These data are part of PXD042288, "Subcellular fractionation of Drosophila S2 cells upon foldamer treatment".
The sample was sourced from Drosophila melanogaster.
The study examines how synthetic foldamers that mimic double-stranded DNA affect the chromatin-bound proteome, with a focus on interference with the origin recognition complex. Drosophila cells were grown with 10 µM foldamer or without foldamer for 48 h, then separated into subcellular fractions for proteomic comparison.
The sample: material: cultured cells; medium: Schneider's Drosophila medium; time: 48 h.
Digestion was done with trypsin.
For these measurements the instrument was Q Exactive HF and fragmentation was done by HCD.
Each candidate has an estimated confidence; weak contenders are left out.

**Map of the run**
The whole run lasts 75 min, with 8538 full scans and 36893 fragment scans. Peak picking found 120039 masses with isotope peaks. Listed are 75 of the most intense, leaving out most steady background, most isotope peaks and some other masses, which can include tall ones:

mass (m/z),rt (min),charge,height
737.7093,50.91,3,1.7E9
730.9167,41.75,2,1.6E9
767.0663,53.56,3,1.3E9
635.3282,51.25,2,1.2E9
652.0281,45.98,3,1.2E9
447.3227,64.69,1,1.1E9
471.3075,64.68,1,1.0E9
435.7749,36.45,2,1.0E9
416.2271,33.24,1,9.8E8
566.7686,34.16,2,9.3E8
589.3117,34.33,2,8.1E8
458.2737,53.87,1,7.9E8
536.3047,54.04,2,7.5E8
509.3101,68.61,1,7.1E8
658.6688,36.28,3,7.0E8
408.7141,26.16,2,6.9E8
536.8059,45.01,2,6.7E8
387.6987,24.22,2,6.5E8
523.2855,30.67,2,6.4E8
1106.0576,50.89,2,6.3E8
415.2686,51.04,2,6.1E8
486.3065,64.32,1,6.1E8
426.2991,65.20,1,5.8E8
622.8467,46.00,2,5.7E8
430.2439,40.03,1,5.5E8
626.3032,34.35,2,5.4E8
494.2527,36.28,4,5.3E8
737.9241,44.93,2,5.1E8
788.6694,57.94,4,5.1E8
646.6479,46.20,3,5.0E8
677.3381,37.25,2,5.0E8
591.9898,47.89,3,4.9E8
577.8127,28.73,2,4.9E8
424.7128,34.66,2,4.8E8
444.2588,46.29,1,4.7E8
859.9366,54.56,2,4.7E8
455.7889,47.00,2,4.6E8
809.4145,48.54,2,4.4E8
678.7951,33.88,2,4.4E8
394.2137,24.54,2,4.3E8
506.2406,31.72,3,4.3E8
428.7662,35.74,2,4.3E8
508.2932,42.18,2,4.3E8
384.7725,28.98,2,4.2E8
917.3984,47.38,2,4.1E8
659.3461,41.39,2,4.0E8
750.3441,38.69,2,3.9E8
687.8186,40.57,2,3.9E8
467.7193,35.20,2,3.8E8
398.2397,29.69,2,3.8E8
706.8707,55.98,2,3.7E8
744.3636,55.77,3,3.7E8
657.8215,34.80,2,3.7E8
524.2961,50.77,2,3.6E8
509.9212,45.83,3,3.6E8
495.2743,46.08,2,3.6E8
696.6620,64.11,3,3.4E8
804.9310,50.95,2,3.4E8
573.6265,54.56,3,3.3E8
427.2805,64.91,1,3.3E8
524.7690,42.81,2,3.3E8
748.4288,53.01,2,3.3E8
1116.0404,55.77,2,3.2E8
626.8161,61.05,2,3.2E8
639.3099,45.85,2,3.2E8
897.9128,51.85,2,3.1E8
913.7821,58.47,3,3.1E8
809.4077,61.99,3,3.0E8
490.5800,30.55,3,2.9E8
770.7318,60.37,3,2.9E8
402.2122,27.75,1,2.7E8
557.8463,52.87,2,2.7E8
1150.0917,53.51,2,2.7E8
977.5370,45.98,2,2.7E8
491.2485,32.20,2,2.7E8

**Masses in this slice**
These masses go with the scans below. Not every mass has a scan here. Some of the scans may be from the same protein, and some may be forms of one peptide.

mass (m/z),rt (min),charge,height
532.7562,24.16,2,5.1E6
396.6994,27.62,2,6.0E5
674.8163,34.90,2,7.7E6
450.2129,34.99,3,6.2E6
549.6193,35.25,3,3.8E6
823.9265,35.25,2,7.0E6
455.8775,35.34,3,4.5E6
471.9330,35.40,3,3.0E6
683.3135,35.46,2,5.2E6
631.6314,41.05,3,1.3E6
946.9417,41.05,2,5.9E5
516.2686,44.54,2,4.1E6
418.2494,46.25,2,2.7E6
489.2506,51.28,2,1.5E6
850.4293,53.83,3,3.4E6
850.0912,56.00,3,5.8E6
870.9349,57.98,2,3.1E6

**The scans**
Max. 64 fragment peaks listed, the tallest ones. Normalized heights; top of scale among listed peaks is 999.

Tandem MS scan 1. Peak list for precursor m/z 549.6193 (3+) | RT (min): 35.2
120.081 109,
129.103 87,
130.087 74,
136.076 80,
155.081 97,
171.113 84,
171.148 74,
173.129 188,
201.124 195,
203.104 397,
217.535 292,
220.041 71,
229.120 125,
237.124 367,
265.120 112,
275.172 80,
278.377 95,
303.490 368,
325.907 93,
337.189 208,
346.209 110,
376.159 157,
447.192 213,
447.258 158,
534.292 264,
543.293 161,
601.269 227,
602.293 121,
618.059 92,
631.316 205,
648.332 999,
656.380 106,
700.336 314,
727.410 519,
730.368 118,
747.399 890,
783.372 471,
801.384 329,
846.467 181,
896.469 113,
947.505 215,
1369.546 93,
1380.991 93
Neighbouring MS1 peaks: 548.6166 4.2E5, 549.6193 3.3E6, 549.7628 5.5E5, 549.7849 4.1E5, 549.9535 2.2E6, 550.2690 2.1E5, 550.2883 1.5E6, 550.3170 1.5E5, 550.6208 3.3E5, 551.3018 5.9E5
Potential peptides:
1. VEM(ox)APGVTVVNSTAQK: very strong
From: Large ribosomal subunit protein uL6 (RpL9, P50882)
Fragment assignments: 275.172 is y2 | 346.209 is y3 | 447.258 is y4 | 534.292 is y5 | 648.332 is y6 | 747.399 is y7 | 846.467 is y8 | 947.505 is y9 | 229.120 is b2 | 376.159 is b3 | 447.192 is b4 | 601.269 is b6 | 700.336 is b7 | 801.384 is b8 | 129.103 is y1-H2O | 130.087 is y1-NH3 | 631.316 is y6-NH3 | 730.368 is y7-NH3 | 783.372 is b8-H2O | 201.124 is a2 | 155.081 is PG internal

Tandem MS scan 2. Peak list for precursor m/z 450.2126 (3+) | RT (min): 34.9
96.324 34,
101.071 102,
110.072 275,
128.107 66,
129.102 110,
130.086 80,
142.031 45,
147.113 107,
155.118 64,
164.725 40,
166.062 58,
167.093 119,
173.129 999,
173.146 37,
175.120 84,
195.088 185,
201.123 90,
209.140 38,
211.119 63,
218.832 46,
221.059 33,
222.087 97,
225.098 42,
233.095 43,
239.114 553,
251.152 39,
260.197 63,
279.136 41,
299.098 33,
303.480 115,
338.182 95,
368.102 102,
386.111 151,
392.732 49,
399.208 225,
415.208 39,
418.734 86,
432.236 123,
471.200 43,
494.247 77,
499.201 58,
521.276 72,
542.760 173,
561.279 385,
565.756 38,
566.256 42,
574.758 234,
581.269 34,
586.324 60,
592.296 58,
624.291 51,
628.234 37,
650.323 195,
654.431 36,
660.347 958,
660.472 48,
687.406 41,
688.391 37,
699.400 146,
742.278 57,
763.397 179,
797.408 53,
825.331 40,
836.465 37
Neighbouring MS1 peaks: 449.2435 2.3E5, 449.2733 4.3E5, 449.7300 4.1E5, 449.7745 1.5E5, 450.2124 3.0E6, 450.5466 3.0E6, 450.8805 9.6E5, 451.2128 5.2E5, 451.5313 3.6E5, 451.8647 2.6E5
Potential peptides:
1. TVC[+58.0055]SHIENM[+15.9949]IK: strong
From: Large ribosomal subunit protein uL6 (RpL9, P50882)
Fragment assignments: 147.113 is y1 | 260.197 is y2 | 521.276 is y4 | 650.323 is y5 | 763.397 is y6 | 494.247 is y8^2 | 574.758 is y9^2 | 624.291 is y10^2 | 201.123 is b2 | 129.102 is y1-H2O | 130.086 is y1-NH3 | 586.324 is y5-CH4SO | 699.400 is y6-CH4SO | 836.465 is y7-CH4SO | 542.760 is y9-CH4SO^2 | 565.756 is y9-H2O^2 | 592.296 is y10-CH4SO^2 | 173.129 is a2 | 338.182 is SHI internal | 368.102 is C[+58.0055]SH-H2O internal | 386.111 is C[+58.0055]SH internal | 499.201 is C[+58.0055]SHI internal | 110.072 is imm(H) | 566.256 is y9-H2O^2+i

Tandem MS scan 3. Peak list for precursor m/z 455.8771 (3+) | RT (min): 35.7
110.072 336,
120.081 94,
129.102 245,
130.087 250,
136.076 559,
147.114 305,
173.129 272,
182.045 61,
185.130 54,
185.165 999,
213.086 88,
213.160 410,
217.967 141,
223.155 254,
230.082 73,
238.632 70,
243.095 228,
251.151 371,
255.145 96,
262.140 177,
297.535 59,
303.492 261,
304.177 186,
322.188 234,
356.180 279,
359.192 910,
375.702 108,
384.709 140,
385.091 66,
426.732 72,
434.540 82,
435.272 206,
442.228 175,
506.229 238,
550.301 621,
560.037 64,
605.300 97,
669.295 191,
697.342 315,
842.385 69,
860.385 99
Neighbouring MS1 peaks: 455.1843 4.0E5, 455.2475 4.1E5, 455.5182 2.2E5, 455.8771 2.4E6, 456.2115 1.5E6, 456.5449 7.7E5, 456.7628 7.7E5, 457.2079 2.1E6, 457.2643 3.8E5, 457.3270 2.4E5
Potential peptides:
1. HLALDM(ox)YM(ox)PDK: very strong
From: Large ribosomal subunit protein uL6 (RpL9, P50882)
Fragment assignments: 147.114 is y1 | 262.140 is y2 | 359.192 is y3 | 506.229 is y4 | 669.295 is y5 | 251.151 is b2 | 322.188 is b3 | 435.272 is b4 | 550.301 is b5 | 697.342 is b6 | 860.385 is b7 | 129.102 is y1-H2O | 130.087 is y1-NH3 | 442.228 is y4-CH4SO | 304.177 is b3-H2O | 842.385 is b7-H2O | 223.155 is a2 | 185.130 is LA internal | 213.086 is PD internal | 110.072 is imm(H) | 136.076 is imm(Y)

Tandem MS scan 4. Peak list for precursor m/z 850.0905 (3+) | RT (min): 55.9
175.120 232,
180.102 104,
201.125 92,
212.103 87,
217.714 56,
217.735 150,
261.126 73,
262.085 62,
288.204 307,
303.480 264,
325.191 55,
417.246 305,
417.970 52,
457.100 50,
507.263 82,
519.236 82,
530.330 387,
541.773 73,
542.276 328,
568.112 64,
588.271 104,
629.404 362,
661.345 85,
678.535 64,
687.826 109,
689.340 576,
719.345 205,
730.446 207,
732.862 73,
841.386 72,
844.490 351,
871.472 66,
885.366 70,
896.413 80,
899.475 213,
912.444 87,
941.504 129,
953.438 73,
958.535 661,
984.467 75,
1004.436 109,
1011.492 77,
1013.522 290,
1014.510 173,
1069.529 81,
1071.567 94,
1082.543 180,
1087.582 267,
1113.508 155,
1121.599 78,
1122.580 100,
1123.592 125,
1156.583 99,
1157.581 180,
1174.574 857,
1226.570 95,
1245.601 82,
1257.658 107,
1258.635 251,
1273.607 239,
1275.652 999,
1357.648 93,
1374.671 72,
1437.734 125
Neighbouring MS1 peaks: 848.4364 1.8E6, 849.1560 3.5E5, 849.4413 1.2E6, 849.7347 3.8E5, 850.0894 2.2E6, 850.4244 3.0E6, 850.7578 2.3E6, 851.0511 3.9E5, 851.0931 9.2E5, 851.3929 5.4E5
Potential peptides:
1. AVYAHFPINC[+58.0055]VTSENNTVIEIR: strong
From: Large ribosomal subunit protein uL6 (RpL9, P50882)
Fragment assignments: 175.120 is y1 | 288.204 is y2 | 417.246 is y3 | 530.330 is y4 | 629.404 is y5 | 730.446 is y6 | 844.490 is y7 | 958.535 is y8 | 1087.582 is y9 | 1275.652 is y11 | 542.276 is b5 | 689.340 is b6 | 899.475 is b8 | 1013.522 is b9 | 507.263 is b9^2 | 1273.607 is b11 | 1374.671 is b12 | 687.826 is b12^2 | 941.504 is y8-NH3 | 1156.583 is y10-H2O | 1157.581 is y10-NH3 | 1257.658 is y11-H2O | 1258.635 is y11-NH3 | 661.345 is a6 | 201.125 is VT internal | 519.236 is YAHF internal

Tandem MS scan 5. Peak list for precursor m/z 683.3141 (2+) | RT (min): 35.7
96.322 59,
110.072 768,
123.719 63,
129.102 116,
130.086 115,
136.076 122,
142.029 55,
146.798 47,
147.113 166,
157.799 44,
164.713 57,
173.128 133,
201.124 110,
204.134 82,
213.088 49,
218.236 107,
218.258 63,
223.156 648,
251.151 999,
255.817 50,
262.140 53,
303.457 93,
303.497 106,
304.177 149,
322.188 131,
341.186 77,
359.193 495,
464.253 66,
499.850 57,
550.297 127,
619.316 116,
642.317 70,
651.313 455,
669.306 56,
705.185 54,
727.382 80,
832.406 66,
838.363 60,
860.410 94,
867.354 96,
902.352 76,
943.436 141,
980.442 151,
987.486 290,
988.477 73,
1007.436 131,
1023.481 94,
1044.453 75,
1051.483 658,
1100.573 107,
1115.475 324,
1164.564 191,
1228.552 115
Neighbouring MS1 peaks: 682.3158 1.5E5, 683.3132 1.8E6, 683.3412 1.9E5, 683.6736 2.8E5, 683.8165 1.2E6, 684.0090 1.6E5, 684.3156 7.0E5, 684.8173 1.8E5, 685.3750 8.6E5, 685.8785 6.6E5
Same neutral mass as scan 3, in a different charge state and at about the same time. Recurring here: scan 3's b2, b3, b5, y1, y2 and y3.
Potential peptides:
1. HLALDM(ox)YM(ox)PDK: very strong
From: Large ribosomal subunit protein uL6 (RpL9, P50882)
Fragment assignments: 147.113 is y1 | 262.140 is y2 | 359.193 is y3 | 1115.475 is y9 | 1228.552 is y10 | 251.151 is b2 | 322.188 is b3 | 550.297 is b5 | 1007.436 is b8 | 129.102 is y1-H2O | 130.086 is y1-NH3 | 341.186 is y3-H2O | 867.354 is y7-CH4SO | 980.442 is y8-CH4SO | 1051.483 is y9-CH4SO | 1164.564 is y10-CH4SO | 304.177 is b3-H2O | 943.436 is b8-CH4SO | 223.156 is a2 | 651.313 is p-CH4SO^2 | 213.088 is PD internal | 110.072 is imm(H) | 136.076 is imm(Y)

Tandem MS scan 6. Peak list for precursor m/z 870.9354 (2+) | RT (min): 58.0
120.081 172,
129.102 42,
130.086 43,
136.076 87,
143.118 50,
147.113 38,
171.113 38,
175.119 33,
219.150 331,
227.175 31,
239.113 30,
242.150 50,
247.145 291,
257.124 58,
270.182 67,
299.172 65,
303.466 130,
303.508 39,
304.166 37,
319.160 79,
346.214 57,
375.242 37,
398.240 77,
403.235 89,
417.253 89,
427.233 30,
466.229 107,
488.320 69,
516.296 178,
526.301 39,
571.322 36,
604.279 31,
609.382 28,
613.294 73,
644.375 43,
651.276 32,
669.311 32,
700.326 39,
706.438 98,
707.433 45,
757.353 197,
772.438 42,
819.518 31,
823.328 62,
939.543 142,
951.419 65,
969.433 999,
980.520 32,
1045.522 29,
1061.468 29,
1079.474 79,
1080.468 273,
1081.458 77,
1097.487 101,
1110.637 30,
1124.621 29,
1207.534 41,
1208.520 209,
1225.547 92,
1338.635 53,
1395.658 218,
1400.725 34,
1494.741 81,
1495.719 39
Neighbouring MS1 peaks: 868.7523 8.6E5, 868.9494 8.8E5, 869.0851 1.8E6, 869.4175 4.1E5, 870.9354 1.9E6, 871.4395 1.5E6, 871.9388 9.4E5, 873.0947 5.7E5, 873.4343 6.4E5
Potential peptides:
1. FVVGLQQPDGSFFGDK: very strong
From: Geranylgeranyl transferase type-2 subunit beta (RabGGTb, Q9XZ68)
Fragment assignments: 147.113 is y1 | 319.160 is y3 | 466.229 is y4 | 613.294 is y5 | 700.326 is y6 | 757.353 is y7 | 969.433 is y9 | 1097.487 is y10 | 1225.547 is y11 | 1338.635 is y12 | 1395.658 is y13 | 1494.741 is y14 | 247.145 is b2 | 346.214 is b3 | 403.235 is b4 | 644.375 is b6 | 772.438 is b7 | 129.102 is y1-H2O | 130.086 is y1-NH3 | 951.419 is y9-H2O | 1079.474 is y10-H2O | 1080.468 is y10-NH3 | 1207.534 is y11-H2O | 1208.520 is y11-NH3 | 604.279 is y11-H2O^2 | 219.150 is a2 | 375.242 is a4 | 143.118 is GL-CO internal | 171.113 is GL internal | 242.150 is LQ internal | 257.124 is QQ internal | 270.182 is VGL internal | 299.172 is GLQ internal | 398.240 is VGLQ internal | 427.233 is GLQQ internal | 651.276 is PDGSFF internal | 120.081 is imm(F)

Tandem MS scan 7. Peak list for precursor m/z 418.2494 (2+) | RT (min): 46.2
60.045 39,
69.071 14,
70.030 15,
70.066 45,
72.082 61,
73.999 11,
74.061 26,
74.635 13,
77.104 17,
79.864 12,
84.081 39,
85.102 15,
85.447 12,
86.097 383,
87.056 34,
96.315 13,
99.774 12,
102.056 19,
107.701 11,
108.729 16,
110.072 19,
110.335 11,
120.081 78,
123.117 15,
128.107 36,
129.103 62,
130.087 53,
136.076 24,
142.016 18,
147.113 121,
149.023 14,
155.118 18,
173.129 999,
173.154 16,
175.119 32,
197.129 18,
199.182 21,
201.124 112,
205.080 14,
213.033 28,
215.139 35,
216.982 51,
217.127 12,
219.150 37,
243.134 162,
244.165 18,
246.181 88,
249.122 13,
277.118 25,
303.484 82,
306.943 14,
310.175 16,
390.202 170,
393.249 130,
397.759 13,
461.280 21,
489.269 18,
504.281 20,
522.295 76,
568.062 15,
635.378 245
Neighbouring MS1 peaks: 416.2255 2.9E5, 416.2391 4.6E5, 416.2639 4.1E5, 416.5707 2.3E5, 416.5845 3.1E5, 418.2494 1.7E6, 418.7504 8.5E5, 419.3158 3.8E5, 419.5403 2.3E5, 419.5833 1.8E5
Potential peptides:
1. SIIEFVK: very strong
From: Geranylgeranyl transferase type-2 subunit beta (RabGGTb, Q9XZ68)
Fragment assignments: 147.113 is y1 | 246.181 is y2 | 393.249 is y3 | 522.295 is y4 | 635.378 is y5 | 201.124 is b2 | 129.103 is y1-H2O | 130.087 is y1-NH3 | 504.281 is y4-H2O | 60.045 is a1 | 173.129 is a2 | 215.139 is IE-CO internal | 243.134 is IE internal | 249.122 is EF-CO internal | 277.118 is EF internal | 390.202 is IEF internal | 489.269 is IEFV internal | 72.082 is imm(V) | 84.081 is imm(K-NH3) | 86.097 is imm(L/I) | 102.056 is imm(E) | 120.081 is imm(F)

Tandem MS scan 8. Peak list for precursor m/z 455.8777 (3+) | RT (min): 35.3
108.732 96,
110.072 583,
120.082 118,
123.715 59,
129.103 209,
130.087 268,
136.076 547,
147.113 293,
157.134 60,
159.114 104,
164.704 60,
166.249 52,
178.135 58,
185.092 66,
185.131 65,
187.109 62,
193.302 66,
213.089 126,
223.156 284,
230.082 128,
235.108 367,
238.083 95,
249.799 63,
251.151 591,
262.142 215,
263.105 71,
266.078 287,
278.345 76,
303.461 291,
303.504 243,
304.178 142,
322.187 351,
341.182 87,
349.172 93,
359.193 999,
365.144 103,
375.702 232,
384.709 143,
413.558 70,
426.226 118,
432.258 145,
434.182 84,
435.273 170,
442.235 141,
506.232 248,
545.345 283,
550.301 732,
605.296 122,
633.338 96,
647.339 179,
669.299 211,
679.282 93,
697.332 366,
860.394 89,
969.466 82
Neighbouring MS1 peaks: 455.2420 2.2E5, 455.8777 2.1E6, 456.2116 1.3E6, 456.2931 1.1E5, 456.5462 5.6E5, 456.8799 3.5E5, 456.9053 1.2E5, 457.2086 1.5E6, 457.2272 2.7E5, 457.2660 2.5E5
The same precursor as scan 3 and at about the same time. The peaks in common include that scan's b5, b6, b7, y1, y2, y3, y4 and y5.
Potential peptides:
1. HLALDM(ox)YM(ox)PDK: very strong
From: Large ribosomal subunit protein uL6 (RpL9, P50882)
Fragment assignments: 147.113 is y1 | 262.142 is y2 | 359.193 is y3 | 506.232 is y4 | 669.299 is y5 | 251.151 is b2 | 322.187 is b3 | 435.273 is b4 | 550.301 is b5 | 697.332 is b6 | 349.172 is b6^2 | 860.394 is b7 | 129.103 is y1-H2O | 130.087 is y1-NH3 | 341.182 is y3-H2O | 605.296 is y5-CH4SO | 304.178 is b3-H2O | 633.338 is b6-CH4SO | 223.156 is a2 | 157.134 is LA-CO internal | 185.092 is PD-CO internal | 185.131 is LA internal | 213.089 is PD internal | 110.072 is imm(H) | 136.076 is imm(Y)

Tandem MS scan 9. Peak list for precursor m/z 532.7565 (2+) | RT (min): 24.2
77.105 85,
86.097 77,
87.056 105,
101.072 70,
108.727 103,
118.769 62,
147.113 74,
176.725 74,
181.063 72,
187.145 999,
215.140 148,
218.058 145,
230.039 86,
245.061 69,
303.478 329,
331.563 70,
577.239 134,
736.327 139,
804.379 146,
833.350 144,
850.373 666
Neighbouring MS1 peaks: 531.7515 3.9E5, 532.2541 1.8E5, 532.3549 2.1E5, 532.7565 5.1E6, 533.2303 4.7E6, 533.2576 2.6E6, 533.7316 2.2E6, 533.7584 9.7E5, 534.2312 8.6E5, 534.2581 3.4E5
Potential peptides:
1. TINSNQC[+58.0055]VK: strong
From: Large ribosomal subunit protein uL6 (RpL9, P50882)
Fragment assignments: 147.113 is y1 | 736.327 is y6 | 850.373 is y7 | 215.140 is b2 | 833.350 is y7-NH3 | 187.145 is a2 | 86.097 is imm(L/I) | 87.056 is imm(N) | 101.072 is imm(Q)

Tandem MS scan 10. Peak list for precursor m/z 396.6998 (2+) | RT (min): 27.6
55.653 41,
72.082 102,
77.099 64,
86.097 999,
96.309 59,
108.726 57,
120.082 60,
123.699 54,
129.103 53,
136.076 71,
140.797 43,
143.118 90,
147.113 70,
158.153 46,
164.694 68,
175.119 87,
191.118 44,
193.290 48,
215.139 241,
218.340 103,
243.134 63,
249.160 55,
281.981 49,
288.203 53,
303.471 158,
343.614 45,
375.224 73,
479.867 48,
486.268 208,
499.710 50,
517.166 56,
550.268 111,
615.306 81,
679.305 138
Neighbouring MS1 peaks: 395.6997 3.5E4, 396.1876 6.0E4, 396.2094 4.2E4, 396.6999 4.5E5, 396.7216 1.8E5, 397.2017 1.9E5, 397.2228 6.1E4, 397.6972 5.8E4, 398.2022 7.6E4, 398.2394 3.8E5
Potential peptides:
1. LEAANM(ox)K: very weak
From: MIP13722p (Dmel\CG12716, Q9VYH7), if the peptide is right
Fragment assignments: 147.113 is y1 | 550.268 is y5 | 679.305 is y6 | 243.134 is b2 | 129.103 is y1-H2O | 486.268 is y5-CH4SO | 615.306 is y6-CH4SO | 215.139 is a2 | 86.097 is imm(L/I)

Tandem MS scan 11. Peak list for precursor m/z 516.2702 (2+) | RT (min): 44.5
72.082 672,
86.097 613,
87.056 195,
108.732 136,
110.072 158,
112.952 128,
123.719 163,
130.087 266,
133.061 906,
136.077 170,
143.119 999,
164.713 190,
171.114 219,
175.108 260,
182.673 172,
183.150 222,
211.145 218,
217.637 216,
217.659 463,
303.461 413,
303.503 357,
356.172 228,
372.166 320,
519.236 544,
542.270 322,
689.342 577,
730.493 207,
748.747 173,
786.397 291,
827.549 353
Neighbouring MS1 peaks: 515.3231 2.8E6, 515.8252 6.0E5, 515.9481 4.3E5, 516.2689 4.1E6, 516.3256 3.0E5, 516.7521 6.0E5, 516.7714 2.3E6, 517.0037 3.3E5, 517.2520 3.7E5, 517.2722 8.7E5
Potential peptides:
1. AVYAHFPIN: very strong
From: Large ribosomal subunit protein uL6 (RpL9, P50882)
Fragment assignments: 133.061 is y1 | 171.114 is b2 | 542.270 is b5 | 689.342 is b6 | 786.397 is b7 | 143.119 is a2 | 183.150 is PI-CO internal | 211.145 is PI internal | 356.172 is AHF internal | 372.166 is YAH internal | 519.236 is YAHF internal | 72.082 is imm(V) | 86.097 is imm(L/I) | 87.056 is imm(N) | 110.072 is imm(H) | 136.077 is imm(Y)

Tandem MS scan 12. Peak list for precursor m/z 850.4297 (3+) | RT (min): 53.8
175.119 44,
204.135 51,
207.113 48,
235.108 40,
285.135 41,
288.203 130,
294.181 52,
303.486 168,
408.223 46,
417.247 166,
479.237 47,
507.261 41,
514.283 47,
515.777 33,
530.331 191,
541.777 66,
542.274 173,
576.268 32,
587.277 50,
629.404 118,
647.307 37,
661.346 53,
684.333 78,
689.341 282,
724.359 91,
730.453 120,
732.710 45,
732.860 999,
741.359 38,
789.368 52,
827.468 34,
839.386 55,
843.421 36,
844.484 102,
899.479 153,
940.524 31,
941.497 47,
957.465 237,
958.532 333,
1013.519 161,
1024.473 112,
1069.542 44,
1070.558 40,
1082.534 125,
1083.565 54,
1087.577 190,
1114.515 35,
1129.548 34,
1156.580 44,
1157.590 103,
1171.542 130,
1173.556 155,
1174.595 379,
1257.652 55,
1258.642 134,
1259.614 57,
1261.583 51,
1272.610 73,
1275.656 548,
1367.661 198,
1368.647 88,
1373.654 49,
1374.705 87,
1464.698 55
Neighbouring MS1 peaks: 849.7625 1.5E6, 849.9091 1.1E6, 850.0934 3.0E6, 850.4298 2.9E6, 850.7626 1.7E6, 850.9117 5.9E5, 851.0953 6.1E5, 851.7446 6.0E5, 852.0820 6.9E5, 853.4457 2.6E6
Potential peptides:
1. AVYAHFPINC[+58.0055]VTSENNTVIEIR via the M+1 peak: strong
From: Large ribosomal subunit protein uL6 (RpL9, P50882)
Fragment assignments: 175.119 is y1 | 288.203 is y2 | 417.247 is y3 | 530.331 is y4 | 629.404 is y5 | 730.453 is y6 | 844.484 is y7 | 958.532 is y8 | 1087.577 is y9 | 1174.595 is y10 | 1275.656 is y11 | 542.274 is b5 | 689.341 is b6 | 899.479 is b8 | 1013.519 is b9 | 507.261 is b9^2 | 827.468 is y7-NH3 | 940.524 is y8-H2O | 941.497 is y8-NH3 | 1070.558 is y9-NH3 | 1157.590 is y10-NH3 | 1257.652 is y11-H2O | 661.346 is a6 | 207.113 is YA-CO internal | 235.108 is YA internal | 285.135 is HF internal

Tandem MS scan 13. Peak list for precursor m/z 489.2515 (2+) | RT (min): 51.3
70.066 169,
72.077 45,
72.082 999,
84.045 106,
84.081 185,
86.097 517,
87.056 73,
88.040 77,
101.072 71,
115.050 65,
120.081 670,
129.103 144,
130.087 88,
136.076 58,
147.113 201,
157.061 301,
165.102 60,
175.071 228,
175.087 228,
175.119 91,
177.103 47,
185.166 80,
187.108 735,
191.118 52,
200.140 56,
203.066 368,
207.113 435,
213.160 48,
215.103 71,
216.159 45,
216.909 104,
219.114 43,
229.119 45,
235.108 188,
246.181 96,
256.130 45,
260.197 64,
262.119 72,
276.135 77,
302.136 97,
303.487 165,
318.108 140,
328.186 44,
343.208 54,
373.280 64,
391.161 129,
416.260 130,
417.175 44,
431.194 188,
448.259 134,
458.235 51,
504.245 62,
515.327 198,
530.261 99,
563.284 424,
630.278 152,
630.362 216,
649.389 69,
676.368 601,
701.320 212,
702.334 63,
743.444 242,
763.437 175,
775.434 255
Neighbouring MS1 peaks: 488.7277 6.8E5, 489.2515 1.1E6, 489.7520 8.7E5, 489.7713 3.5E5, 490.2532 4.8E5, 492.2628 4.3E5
Potential peptides: no peptide assigned

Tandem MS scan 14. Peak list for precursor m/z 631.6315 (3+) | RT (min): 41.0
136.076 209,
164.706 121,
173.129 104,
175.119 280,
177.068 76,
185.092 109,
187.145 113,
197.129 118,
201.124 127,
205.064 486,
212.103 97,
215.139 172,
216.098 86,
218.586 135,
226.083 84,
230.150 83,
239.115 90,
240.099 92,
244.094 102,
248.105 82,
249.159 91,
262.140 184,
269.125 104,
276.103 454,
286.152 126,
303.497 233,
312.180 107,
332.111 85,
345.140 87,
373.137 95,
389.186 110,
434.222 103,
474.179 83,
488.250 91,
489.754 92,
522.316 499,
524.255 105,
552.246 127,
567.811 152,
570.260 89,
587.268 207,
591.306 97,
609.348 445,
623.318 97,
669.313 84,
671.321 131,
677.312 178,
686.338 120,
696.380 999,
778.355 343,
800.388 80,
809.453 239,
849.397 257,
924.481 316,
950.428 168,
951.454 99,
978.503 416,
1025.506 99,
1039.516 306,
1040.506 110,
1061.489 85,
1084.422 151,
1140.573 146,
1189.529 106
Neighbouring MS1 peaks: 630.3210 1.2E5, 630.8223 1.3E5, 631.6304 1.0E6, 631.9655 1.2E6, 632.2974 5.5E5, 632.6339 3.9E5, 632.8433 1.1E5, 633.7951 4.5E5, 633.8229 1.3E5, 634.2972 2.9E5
Potential peptides:
1. M(ox)GALYSNTDDLSSPIHR: very strong
From: Anillin (scra, Q9V4P1)
Fragment assignments: 175.119 is y1 | 312.180 is y2 | 522.316 is y4 | 609.348 is y5 | 696.380 is y6 | 809.453 is y7 | 924.481 is y8 | 1039.516 is y9 | 1140.573 is y10 | 671.321 is y12^2 | 205.064 is b2 | 276.103 is b3 | 389.186 is b4 | 552.246 is b5 | 1084.422 is b10 | 800.388 is y14-H2O^2 | 212.103 is b3-CH4SO | 488.250 is b5-CH4SO | 177.068 is a2 | 248.105 is a3 | 524.255 is a5 | 173.129 is LS-CO internal | 185.092 is SP internal | 201.124 is LS internal | 216.098 is NT internal | 332.111 is TDD internal | 136.076 is imm(Y)

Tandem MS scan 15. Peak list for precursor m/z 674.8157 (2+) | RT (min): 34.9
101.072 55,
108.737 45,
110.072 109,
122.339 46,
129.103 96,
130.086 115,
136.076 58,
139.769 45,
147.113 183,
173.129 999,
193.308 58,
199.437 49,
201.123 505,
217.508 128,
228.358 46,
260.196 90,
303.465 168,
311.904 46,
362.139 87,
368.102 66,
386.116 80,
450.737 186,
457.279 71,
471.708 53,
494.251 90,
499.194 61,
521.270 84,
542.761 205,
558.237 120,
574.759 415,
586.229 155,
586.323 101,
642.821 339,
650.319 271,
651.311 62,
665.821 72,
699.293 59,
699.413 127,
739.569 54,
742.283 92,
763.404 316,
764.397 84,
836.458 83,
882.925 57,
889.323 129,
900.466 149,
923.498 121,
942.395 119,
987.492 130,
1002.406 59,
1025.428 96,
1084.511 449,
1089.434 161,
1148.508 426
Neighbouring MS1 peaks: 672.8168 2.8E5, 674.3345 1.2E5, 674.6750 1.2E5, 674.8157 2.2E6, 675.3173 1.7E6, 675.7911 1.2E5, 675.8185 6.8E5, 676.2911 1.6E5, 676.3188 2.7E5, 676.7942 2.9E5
Same neutral mass as scan 2, in a different charge state and at about the same time. Shared peaks include scan 2's b2, y1, y2, y4, y5, y6, y8^2 and y9^2.
Potential peptides:
1. TVC[+58.0055]SHIENM[+15.9949]IK: strong
From: Large ribosomal subunit protein uL6 (RpL9, P50882)
Fragment assignments: 147.113 is y1 | 260.196 is y2 | 521.270 is y4 | 650.319 is y5 | 763.404 is y6 | 900.466 is y7 | 450.737 is y7^2 | 987.492 is y8 | 494.251 is y8^2 | 1148.508 is y9 | 574.759 is y9^2 | 201.123 is b2 | 362.139 is b3 | 586.229 is b5 | 942.395 is b8 | 471.708 is b8^2 | 1089.434 is b9 | 129.103 is y1-H2O | 130.086 is y1-NH3 | 457.279 is y4-CH4SO | 586.323 is y5-CH4SO | 836.458 is y7-CH4SO | 923.498 is y8-CH4SO | 1084.511 is y9-CH4SO | 542.761 is y9-CH4SO^2 | 173.129 is a2 | 558.237 is a5 | 642.821 is p-CH4SO^2 | 368.102 is C[+58.0055]SH-H2O internal | 386.116 is C[+58.0055]SH internal | 499.194 is C[+58.0055]SHI internal | 110.072 is imm(H)

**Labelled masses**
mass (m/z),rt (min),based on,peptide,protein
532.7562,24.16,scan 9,TINSNQC[+58.0055]VK,RpL9
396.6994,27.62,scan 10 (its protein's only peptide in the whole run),LEAANM(ox)K (only a guess),"MIP13722p (Q9VYH7), if the peptide is right (rests on one peptide)"
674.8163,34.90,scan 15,TVC[+58.0055]SHIENM[+15.9949]IK,RpL9
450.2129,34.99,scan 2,TVC[+58.0055]SHIENM[+15.9949]IK,RpL9
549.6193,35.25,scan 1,VEM(ox)APGVTVVNSTAQK,RpL9
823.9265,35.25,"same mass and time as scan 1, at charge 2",VEM(ox)APGVTVVNSTAQK,RpL9
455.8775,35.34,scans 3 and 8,HLALDM(ox)YM(ox)PDK,RpL9
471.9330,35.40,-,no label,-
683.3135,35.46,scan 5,HLALDM(ox)YM(ox)PDK,RpL9
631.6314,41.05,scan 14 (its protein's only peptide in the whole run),M(ox)GALYSNTDDLSSPIHR,scra (rests on one peptide)
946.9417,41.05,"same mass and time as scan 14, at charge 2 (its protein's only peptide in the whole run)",M(ox)GALYSNTDDLSSPIHR,scra (rests on one peptide)
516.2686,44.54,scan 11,AVYAHFPIN,RpL9
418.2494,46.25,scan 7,SIIEFVK,RabGGTb
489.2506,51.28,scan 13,no label,-
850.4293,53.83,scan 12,AVYAHFPINC[+58.0055]VTSENNTVIEIR via the M+1 peak,RpL9
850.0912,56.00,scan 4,AVYAHFPINC[+58.0055]VTSENNTVIEIR,RpL9
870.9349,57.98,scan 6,FVVGLQQPDGSFFGDK,RabGGTb

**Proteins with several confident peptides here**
- Scans 1, 2, 3, 4, 5, 8, 9, 11, 12 and 15: 6 peptides of Large ribosomal subunit protein uL6 (RpL9, P50882). These scans cover residues 3-11, 40-50, 70-80, 92-113 and 124-139 of its 190 residues.
- Scans 6 and 7: 2 peptides of Geranylgeranyl transferase type-2 subunit beta (RabGGTb, Q9XZ68). These scans cover residues 81-87 and 134-149 of its 347 residues.